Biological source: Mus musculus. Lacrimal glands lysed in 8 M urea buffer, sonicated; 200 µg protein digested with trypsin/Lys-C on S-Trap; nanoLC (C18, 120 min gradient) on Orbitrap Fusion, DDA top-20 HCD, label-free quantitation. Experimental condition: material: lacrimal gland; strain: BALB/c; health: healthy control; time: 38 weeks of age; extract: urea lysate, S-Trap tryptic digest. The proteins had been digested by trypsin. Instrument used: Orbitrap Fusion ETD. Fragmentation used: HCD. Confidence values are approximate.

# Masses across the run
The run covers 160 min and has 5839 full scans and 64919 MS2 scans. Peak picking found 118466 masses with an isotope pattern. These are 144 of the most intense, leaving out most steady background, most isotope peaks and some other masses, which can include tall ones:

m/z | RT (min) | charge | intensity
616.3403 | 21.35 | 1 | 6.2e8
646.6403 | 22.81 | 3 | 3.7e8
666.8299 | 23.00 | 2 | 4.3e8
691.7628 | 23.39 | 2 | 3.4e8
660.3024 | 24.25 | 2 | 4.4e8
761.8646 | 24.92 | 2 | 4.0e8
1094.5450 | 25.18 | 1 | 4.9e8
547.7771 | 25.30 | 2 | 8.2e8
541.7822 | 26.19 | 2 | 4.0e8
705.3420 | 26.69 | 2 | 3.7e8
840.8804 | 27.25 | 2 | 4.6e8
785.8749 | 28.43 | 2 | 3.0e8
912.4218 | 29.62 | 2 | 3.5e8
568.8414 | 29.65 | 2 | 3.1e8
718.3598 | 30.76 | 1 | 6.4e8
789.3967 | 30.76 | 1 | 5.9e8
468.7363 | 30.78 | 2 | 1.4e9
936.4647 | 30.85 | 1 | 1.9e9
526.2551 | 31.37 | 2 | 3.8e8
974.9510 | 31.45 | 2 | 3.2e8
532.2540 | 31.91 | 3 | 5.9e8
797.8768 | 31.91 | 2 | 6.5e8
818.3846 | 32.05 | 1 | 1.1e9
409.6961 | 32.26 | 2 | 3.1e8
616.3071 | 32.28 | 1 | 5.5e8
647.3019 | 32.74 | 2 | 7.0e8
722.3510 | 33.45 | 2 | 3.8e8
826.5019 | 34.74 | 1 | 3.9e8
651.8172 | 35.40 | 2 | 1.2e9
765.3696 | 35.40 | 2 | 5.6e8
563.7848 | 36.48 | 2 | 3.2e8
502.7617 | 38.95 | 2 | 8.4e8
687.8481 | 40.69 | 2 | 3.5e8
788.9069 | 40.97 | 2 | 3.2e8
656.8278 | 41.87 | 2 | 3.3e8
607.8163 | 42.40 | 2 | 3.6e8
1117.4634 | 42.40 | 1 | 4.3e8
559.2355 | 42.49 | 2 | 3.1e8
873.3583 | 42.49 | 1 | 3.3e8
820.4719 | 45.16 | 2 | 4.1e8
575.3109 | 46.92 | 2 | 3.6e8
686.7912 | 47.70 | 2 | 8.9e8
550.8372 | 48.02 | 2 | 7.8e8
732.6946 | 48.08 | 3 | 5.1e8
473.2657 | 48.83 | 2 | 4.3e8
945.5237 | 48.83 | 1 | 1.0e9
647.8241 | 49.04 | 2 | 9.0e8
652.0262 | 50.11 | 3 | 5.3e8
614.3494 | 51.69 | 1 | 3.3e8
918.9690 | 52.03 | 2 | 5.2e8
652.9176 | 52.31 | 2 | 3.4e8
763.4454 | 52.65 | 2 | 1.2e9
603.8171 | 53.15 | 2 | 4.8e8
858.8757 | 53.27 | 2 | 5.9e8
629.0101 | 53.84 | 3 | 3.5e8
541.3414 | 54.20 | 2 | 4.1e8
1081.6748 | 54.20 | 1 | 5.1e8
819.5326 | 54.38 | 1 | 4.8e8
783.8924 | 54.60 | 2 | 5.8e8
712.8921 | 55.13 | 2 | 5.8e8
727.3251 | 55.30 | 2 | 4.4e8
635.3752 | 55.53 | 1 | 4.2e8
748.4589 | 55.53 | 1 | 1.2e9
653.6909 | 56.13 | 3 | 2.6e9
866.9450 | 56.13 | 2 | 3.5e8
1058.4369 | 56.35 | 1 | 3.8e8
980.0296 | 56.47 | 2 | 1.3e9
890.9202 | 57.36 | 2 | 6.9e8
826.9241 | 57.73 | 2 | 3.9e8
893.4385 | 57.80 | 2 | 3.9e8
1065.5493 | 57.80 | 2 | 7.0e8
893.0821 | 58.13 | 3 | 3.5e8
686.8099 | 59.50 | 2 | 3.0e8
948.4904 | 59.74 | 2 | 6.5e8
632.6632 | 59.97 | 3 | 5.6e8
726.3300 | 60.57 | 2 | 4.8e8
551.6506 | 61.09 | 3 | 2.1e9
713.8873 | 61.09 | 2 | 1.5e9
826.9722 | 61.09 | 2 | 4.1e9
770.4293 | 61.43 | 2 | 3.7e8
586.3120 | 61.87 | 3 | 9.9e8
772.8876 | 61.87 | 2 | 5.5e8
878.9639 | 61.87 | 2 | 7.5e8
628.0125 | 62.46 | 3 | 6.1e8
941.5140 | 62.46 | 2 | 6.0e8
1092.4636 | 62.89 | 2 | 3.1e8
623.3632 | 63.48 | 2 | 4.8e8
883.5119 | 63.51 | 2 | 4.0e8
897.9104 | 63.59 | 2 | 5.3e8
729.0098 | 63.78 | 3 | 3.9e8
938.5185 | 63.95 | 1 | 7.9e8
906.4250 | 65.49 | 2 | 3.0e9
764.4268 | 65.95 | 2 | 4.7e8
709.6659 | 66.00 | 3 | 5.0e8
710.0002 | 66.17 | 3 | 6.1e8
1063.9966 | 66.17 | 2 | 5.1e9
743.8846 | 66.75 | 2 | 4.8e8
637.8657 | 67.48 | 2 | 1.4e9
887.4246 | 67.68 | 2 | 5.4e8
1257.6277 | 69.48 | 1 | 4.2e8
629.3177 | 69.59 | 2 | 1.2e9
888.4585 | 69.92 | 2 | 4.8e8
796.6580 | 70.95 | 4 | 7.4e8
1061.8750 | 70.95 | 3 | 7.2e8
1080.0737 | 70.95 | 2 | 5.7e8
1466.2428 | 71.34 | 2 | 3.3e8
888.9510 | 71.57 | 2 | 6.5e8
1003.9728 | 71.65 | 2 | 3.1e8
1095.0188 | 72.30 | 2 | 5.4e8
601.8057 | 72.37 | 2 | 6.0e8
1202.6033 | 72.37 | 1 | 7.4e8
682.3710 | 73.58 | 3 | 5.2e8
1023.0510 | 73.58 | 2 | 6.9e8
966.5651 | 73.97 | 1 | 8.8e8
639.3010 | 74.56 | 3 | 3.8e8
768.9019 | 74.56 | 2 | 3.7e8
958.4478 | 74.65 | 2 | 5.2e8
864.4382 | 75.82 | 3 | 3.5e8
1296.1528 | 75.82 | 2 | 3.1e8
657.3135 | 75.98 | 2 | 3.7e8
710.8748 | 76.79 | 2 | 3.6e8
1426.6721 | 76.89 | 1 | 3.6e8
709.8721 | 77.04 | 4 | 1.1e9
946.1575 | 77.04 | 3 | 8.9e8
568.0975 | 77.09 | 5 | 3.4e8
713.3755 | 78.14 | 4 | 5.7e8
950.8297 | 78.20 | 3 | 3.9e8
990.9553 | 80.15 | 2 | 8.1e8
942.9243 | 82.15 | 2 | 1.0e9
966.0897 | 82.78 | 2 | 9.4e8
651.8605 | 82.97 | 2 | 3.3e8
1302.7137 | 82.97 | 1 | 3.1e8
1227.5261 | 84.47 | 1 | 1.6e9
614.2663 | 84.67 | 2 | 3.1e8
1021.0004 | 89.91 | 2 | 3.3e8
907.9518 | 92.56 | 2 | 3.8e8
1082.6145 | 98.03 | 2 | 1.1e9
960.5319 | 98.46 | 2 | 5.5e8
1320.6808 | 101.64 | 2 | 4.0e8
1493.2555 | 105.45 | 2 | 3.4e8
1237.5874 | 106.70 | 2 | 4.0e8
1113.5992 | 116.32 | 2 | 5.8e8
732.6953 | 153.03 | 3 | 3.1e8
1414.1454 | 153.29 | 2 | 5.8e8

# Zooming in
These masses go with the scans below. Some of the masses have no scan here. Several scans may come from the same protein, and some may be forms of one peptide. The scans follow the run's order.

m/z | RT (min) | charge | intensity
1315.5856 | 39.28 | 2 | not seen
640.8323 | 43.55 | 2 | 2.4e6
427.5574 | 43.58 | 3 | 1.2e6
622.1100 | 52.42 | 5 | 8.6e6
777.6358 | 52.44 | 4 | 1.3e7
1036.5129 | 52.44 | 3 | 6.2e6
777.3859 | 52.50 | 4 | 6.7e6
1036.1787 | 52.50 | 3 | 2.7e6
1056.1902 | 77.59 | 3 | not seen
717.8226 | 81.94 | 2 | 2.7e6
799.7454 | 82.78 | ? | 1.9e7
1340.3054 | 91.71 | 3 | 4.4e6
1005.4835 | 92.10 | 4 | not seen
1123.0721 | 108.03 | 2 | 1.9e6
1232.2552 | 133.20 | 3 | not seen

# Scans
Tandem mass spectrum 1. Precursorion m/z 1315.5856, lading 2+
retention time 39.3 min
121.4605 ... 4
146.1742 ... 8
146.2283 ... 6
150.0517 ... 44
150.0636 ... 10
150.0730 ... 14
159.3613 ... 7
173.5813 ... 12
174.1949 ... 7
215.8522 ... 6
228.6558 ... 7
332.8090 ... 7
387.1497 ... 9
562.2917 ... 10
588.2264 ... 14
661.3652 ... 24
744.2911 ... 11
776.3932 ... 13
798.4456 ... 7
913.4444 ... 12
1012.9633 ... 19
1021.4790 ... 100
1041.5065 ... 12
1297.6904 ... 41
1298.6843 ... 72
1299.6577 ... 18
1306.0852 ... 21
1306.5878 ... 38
Sequence: TGQGEDPSSDELDKEQHDVTNATR picked at isotope +1
Confidence: strong
From: E3 UFM1-protein ligase 1 (Ufl1, Q8CCJ3)
Matched peaks: 387.1497: int DPSS, 562.2917: y5, 588.2264: b6, 661.3652: y6, 776.3932: y7, 913.4444: y8, 1012.9633: y18-NH3++, 1021.4790: y18++, 1041.5065: y9, 1306.0852: prec-H2O++, 1306.5878: prec-NH3++

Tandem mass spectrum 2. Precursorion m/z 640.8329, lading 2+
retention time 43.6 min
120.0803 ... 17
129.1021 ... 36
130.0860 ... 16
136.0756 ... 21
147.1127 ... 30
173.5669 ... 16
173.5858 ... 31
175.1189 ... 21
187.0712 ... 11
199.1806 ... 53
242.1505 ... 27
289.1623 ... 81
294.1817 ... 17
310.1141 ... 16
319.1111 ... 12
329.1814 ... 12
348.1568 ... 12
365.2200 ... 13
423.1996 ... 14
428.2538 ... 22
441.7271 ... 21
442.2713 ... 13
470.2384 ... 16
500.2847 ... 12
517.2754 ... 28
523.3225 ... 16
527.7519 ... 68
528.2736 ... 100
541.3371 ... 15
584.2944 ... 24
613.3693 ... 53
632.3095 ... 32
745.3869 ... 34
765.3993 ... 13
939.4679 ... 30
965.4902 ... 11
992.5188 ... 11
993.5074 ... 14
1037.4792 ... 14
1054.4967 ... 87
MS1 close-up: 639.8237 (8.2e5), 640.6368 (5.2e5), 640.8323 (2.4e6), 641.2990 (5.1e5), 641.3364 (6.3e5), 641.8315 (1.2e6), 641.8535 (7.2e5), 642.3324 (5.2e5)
Sequence: IIN[Deamidated]GHLDLDNR
Confidence: very strong
From: E3 UFM1-protein ligase 1 (Ufl1, Q8CCJ3)
Matched peaks: 175.1189: y1, 199.1806: a2, 289.1623: y2, 310.1141: int N[Deamidated]GH, 423.1996: int IN[Deamidated]GH, 441.7271: y7++, 470.2384: y8++, 517.2754: y4, 527.7519: y9++, 584.2944: y10++, 745.3869: y6, 939.4679: y8, 992.5188: b9, 1037.4792: y9-NH3, 1054.4967: y9

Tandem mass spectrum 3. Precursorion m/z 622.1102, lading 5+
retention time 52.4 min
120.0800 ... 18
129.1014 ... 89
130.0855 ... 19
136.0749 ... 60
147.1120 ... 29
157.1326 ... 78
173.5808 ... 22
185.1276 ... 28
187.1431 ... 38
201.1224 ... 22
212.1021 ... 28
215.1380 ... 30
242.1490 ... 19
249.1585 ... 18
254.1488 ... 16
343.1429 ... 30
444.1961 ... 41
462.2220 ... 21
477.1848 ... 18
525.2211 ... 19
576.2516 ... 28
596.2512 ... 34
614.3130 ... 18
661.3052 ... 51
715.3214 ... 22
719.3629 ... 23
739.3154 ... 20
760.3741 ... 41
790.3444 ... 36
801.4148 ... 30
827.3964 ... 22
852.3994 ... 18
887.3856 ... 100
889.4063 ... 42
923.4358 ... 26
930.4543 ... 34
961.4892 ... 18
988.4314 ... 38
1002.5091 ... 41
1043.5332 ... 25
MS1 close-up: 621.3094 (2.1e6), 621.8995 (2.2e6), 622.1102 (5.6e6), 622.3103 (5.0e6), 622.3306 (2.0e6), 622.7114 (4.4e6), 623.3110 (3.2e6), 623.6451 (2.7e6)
Sequence: ALSDHHVYLEGTLLKPNMVTPGHAC[Methylthio]TQK
Confidence: strong
From: Fructose-bisphosphate aldolase A (Aldoa, P05064)
Matched peaks: 129.1014: y1-H2O, 130.0855: y1-NH3, 136.0749: immonium Y, 147.1120: y1, 157.1326: a2, 185.1276: b2, 187.1431: int TL-CO, 201.1224: int LS, 212.1021: int PN, 215.1380: int TL, 254.1488: b3-H2O, 343.1429: int PNM, 444.1961: y8++, 462.2220: b8++, 477.1848: int SDHH, 596.2512: y5, 661.3052: b6, 715.3214: y13++, 760.3741: b7, 827.3964: y15-NH3++, 887.3856: y8, 923.4358: b8, 988.4314: y9

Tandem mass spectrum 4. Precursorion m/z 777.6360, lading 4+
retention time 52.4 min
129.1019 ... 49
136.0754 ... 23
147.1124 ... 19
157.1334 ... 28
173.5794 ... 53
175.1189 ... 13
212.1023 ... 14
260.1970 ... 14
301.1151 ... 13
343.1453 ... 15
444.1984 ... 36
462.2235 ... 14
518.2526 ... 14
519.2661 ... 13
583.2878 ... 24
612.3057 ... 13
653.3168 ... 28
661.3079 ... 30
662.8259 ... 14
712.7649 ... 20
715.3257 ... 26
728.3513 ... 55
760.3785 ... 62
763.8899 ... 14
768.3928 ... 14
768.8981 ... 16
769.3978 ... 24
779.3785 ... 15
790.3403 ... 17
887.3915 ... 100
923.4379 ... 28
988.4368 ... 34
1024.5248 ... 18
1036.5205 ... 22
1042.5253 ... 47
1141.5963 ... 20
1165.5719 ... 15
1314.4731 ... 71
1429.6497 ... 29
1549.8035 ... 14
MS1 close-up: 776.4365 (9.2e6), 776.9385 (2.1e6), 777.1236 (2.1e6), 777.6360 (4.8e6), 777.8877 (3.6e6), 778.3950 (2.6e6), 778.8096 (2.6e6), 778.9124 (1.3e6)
Sequence: ALSDHHVYLEGTLLKPNMVTPGHAC[Methylthio]TQK picked at isotope +1
Confidence: strong
From: Fructose-bisphosphate aldolase A (Aldoa, P05064)
Matched peaks: 129.1019: y1-H2O, 136.0754: immonium Y, 147.1124: y1, 157.1334: a2, 212.1023: int PN, 343.1453: int PNM, 444.1984: y8++, 462.2235: b8++, 583.2878: b10++, 653.3168: b12-H2O++, 661.3079: b6, 715.3257: y13++, 760.3785: b7, 779.3785: y14++, 790.3403: y7, 887.3915: y8, 923.4379: b8, 988.4368: y9, 1036.5205: b9, 1165.5719: b10, 1429.6497: y13, 1549.8035: b14

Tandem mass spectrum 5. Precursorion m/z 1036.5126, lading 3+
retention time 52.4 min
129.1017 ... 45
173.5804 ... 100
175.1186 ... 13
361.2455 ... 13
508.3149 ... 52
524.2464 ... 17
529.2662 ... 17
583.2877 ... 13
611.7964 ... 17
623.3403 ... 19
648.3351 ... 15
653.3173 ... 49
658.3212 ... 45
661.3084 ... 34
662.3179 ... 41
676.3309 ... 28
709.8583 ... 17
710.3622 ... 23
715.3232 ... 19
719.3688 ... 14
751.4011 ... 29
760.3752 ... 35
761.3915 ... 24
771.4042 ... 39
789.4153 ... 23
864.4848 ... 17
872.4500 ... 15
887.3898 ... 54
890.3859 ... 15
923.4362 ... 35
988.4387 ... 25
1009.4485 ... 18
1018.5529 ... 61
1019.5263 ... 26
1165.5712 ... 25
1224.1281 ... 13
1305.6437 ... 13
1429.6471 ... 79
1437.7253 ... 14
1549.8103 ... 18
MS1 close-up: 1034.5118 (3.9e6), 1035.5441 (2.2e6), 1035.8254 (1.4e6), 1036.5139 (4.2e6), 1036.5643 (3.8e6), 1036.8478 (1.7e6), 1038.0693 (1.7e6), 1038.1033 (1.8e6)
Sequence: ALSDHHVYLEGTLLKPNMVTPGHAC[Methylthio]TQK picked at isotope +1
Confidence: strong
From: Fructose-bisphosphate aldolase A (Aldoa, P05064)
Matched peaks: 129.1017: y1-H2O, 524.2464: b5, 583.2877: b10++, 611.7964: b11++, 653.3173: b12-H2O++, 661.3084: b6, 662.3179: b12++, 709.8583: b13-H2O++, 710.3622: b13-H2O++ isotope, 715.3232: y13++, 760.3752: b7, 887.3898: y8, 923.4362: b8, 988.4387: y9, 1165.5712: b10, 1305.6437: b12-H2O, 1429.6471: y13, 1549.8103: b14

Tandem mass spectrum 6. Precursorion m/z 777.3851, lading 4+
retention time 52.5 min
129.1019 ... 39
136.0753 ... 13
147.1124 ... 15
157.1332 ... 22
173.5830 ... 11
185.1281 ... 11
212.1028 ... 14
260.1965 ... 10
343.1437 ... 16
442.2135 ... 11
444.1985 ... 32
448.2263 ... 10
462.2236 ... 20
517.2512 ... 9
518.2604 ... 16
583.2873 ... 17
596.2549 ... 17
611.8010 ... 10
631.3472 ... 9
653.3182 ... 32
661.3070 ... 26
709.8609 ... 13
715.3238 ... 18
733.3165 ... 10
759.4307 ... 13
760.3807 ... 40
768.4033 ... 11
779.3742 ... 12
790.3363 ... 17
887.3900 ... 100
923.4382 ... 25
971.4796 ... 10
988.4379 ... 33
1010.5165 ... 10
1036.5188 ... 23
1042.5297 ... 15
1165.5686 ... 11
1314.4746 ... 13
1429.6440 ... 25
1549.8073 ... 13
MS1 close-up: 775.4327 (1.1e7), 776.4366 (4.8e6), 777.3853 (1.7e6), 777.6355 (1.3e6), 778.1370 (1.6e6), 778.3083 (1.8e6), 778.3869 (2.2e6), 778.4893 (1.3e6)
Same neutral mass as scan 3, in a different charge state and at about the same time. Recurring here: scan 3's b8, b8++, y1, y5, y8, y8++, y9 and y13++.
Sequence: ALSDHHVYLEGTLLKPNMVTPGHAC[Methylthio]TQK
Confidence: very strong
From: Fructose-bisphosphate aldolase A (Aldoa, P05064)
Matched peaks: 129.1019: y1-H2O, 136.0753: immonium Y, 147.1124: y1, 157.1332: a2, 185.1281: b2, 212.1028: int PN, 343.1437: int PNM, 442.2135: int PNMV, 444.1985: y8++, 462.2236: b8++, 583.2873: b10++, 596.2549: y5, 611.8010: b11++, 653.3182: b12-H2O++, 661.3070: b6, 709.8609: b13-H2O++, 715.3238: y13++, 733.3165: y6, 760.3807: b7, 779.3742: y14++, 790.3363: y7, 887.3900: y8, 923.4382: b8, 988.4379: y9, 1010.5165: b18++, 1036.5188: b9, 1165.5686: b10, 1429.6440: y13, 1549.8073: b14

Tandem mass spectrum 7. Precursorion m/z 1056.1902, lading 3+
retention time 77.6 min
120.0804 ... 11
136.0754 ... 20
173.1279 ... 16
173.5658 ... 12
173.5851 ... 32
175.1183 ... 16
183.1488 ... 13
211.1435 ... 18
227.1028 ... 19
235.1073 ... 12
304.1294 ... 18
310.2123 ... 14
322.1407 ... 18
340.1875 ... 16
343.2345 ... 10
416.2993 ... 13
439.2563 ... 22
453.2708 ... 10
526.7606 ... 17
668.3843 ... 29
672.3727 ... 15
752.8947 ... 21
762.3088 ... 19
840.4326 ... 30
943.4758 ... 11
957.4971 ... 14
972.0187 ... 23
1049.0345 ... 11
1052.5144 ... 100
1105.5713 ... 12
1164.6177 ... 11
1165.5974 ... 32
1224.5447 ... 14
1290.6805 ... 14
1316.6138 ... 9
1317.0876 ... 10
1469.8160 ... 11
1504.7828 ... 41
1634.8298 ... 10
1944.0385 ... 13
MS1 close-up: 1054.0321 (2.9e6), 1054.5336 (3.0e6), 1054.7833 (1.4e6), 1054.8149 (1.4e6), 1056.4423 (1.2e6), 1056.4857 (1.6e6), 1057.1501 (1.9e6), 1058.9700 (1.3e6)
Sequence: YASIC[Methylthio]QQN[Deamidated]GIVPIVEPEILPDGDHDLKR
Confidence: moderate
Competing matches: YASIC[Methylthio]Q[Deamidated]QNGIVPIVEPEILPDGDHDLKR - very weak; YASIC[Methylthio]QQ[Deamidated]NGIVPIVEPEILPDGDHDLKR - very weak
The fragments leave the site open.
From: Fructose-bisphosphate aldolase A (Aldoa, P05064) (or a close relative)
Matched peaks (top candidate): 136.0754: immonium Y, 175.1183: y1, 183.1488: int PI-CO, 211.1435: int PI, 227.1028: int EP, 235.1073: b2, 304.1294: b3-H2O, 310.2123: int IVP, 322.1407: b3, 340.1875: int PEI, 416.2993: y3, 439.2563: int PIVE, 453.2708: int PEIL, 526.7606: y9++, 668.3843: y5, 752.8947: y13++, 840.4326: y7, 972.0187: y17++, 1052.5144: y9, 1165.5974: y10, 1224.5447: b11, 1504.7828: y13

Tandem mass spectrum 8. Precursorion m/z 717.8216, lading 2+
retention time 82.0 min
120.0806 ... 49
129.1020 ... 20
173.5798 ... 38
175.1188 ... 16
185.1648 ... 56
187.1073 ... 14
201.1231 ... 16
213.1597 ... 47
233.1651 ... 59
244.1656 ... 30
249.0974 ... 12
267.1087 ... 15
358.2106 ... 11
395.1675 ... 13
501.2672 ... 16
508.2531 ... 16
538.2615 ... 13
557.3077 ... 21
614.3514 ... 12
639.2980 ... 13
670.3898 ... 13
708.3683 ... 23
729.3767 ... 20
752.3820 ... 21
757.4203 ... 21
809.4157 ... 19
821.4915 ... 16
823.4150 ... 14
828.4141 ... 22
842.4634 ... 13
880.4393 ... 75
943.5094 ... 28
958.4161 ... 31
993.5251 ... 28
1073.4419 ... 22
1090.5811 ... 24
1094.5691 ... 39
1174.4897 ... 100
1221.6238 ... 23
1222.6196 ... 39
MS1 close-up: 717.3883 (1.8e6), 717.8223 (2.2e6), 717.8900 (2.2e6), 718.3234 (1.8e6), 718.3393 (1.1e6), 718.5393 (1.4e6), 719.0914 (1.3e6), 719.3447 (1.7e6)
Sequence: FITDC[Methylthio]TGLFSER
Confidence: very strong
From: E3 UFM1-protein ligase 1 (Ufl1, Q8CCJ3)
Matched peaks: 120.0806: immonium F, 175.1188: y1, 233.1651: a2, 538.2615: y4, 708.3683: y6, 809.4157: y7, 958.4161: y8, 1073.4419: y9, 1174.4897: y10

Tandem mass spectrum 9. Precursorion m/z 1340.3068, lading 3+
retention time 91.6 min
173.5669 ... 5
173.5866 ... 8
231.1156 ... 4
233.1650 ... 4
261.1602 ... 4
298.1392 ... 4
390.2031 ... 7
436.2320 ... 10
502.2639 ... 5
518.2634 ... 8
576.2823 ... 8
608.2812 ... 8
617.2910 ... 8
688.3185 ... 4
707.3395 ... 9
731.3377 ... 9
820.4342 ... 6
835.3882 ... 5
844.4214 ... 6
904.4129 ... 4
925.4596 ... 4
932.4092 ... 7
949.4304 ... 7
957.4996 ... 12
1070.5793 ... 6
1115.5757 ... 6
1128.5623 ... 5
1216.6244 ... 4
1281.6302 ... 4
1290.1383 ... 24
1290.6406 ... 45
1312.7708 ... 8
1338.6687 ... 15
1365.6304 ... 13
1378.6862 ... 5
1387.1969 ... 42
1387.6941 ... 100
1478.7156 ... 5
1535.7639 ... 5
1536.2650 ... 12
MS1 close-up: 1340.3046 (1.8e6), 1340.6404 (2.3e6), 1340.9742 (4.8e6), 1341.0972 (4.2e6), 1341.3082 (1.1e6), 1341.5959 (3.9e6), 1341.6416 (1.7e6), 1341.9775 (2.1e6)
Sequence: FIEWMQNPEAPPPPEPTWEEQQTSVLHLVGDNFR
Confidence: strong
From: Protein disulfide-isomerase A5 (Pdia5, Q921X9)
Matched peaks: 233.1650: a2, 261.1602: b2, 298.1392: int PEA, 390.2031: b3, 436.2320: y3, 518.2634: int PPPPE, 576.2823: b4, 608.2812: y5, 707.3395: y6, 820.4342: y7, 835.3882: b6, 932.4092: b7-NH3, 949.4304: b7, 957.4996: y8, 1070.5793: y9, 1128.5623: y19++, 1281.6302: y22-NH3++, 1290.1383: y22++, 1290.6406: y22++ isotope, 1338.6687: y23++, 1378.6862: y24-NH3++, 1387.1969: y24++, 1387.6941: y24++ isotope, 1478.7156: y26-NH3++, 1535.7639: y27++, 1536.2650: y27++ isotope

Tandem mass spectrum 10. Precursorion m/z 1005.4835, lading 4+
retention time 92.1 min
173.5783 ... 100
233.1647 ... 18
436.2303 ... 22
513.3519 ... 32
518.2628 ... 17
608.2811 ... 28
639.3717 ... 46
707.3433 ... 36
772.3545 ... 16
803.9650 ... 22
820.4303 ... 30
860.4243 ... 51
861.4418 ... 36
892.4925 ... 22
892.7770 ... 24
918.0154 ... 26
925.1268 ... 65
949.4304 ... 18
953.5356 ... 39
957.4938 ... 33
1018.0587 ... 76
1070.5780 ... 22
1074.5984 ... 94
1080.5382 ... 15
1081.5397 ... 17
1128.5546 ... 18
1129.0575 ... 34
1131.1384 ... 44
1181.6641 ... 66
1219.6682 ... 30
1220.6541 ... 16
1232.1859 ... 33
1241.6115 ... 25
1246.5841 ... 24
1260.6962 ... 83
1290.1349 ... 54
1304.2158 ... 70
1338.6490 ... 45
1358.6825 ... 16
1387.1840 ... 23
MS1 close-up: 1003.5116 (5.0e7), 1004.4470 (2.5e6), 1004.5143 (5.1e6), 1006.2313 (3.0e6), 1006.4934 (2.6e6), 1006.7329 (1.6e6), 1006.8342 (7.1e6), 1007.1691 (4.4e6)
Same neutral mass as scan 9, in a different charge state. Recurring here: scan 9's y6, y7, y8, y9, y19++, y22++, y23++ and y24++.
Sequence: FIEWMQNPEAPPPPEPTWEEQQTSVLHLVGDNFR
Confidence: strong
From: Protein disulfide-isomerase A5 (Pdia5, Q921X9)
Matched peaks: 233.1647: a2, 436.2303: y3, 518.2628: int PPPPE, 608.2811: y5, 707.3433: y6, 820.4303: y7, 860.4243: y22+++, 892.7770: y23+++, 925.1268: y24+++, 949.4304: b7, 957.4938: y8, 1070.5780: y9, 1128.5546: y19++, 1129.0575: y19++ isotope, 1241.6115: y21++, 1290.1349: y22++, 1338.6490: y23++, 1387.1840: y24++

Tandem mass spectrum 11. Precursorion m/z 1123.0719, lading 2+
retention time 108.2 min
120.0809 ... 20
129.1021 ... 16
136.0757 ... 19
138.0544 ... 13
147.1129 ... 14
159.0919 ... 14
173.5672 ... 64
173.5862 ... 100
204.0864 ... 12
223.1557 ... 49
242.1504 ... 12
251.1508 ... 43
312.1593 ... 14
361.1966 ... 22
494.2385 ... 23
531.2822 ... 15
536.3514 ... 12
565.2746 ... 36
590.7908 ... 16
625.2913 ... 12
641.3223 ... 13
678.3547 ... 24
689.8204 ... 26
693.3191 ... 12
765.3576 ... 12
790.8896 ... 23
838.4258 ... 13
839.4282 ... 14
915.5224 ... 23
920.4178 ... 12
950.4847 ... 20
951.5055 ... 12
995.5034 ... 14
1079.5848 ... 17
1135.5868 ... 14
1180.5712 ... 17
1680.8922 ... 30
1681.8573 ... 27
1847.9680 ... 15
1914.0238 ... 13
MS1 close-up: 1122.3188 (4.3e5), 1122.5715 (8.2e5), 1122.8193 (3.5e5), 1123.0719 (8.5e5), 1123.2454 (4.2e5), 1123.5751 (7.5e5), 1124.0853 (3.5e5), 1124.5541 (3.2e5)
Sequence: HIQDAPEEFISELAEYLIK
Confidence: strong
From: E3 UFM1-protein ligase 1 (Ufl1, Q8CCJ3)
Matched peaks: 120.0809: immonium F, 129.1021: y1-H2O, 136.0757: immonium Y, 147.1129: y1, 223.1557: a2, 242.1504: int IQ, 251.1508: b2, 361.1966: b3-H2O, 494.2385: b4, 536.3514: y4, 565.2746: b5, 590.7908: b10++, 625.2913: b11-H2O++, 689.8204: b12-H2O++, 790.8896: b14++, 920.4178: b8, 1180.5712: b10, 1680.8922: y14

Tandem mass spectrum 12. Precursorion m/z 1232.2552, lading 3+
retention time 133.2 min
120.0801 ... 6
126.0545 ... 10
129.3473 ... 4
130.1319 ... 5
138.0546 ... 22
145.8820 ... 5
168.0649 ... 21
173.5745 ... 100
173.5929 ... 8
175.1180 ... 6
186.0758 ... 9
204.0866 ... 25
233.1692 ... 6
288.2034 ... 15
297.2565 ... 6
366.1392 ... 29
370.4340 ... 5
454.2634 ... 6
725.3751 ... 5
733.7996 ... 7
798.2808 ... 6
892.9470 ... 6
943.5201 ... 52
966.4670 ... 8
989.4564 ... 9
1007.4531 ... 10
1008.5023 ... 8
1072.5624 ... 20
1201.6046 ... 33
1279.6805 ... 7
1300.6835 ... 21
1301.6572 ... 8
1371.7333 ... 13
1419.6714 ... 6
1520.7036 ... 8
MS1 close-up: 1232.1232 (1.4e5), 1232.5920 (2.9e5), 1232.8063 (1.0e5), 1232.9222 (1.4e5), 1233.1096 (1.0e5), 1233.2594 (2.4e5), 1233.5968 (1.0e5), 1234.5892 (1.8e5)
Sequence: TVC[Methylthio]TDITNLMFNFLASDFLMAVEEPAAITSDIR
Confidence: strong
From: E3 UFM1-protein ligase 1 (Ufl1, Q8CCJ3)
Matched peaks: 120.0801: immonium F, 175.1180: y1, 288.2034: y2, 454.2634: int PAAIT, 943.5201: y9, 1007.4531: b9, 1072.5624: y10, 1201.6046: y11, 1300.6835: y12

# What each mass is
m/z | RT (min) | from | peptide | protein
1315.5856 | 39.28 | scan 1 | TGQGEDPSSDELDKEQHDVTNATR picked at isotope +1 | Ufl1
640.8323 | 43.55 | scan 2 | IIN[Deamidated]GHLDLDNR | Ufl1
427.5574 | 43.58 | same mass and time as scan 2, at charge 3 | IIN[Deamidated]GHLDLDNR | Ufl1
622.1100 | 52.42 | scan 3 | ALSDHHVYLEGTLLKPNMVTPGHAC[Methylthio]TQK | Aldoa
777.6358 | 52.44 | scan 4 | ALSDHHVYLEGTLLKPNMVTPGHAC[Methylthio]TQK picked at isotope +1 | Aldoa
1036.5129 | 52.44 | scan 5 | ALSDHHVYLEGTLLKPNMVTPGHAC[Methylthio]TQK picked at isotope +1 | Aldoa
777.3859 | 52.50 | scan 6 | ALSDHHVYLEGTLLKPNMVTPGHAC[Methylthio]TQK | Aldoa
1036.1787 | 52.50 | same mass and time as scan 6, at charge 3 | ALSDHHVYLEGTLLKPNMVTPGHAC[Methylthio]TQK | Aldoa
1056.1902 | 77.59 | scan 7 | YASIC[Methylthio]QQN[Deamidated]GIVPIVEPEILPDGDHDLKR (site uncertain) | Aldoa (or a close relative)
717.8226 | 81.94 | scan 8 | FITDC[Methylthio]TGLFSER | Ufl1
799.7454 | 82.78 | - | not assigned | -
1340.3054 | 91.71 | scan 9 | FIEWMQNPEAPPPPEPTWEEQQTSVLHLVGDNFR | Pdia5
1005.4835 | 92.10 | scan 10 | FIEWMQNPEAPPPPEPTWEEQQTSVLHLVGDNFR | Pdia5
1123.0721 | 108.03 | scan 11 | HIQDAPEEFISELAEYLIK | Ufl1
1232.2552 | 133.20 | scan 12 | TVC[Methylthio]TDITNLMFNFLASDFLMAVEEPAAITSDIR | Ufl1

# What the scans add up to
- Scans 1, 2, 8, 11 and 12: 5 peptides of E3 UFM1-protein ligase 1 (Ufl1, Q8CCJ3). These scans cover residues 164-174, 368-379, 489-507, 575-607 and 745-768 of its 793 residues.
- Scans 3, 4, 5, 6 and 7: 2 peptides of Fructose-bisphosphate aldolase A (Aldoa, P05064). These scans cover residues 174-201 and 216-243 of its 364 residues. 1 of the peptides could also come from a close relative.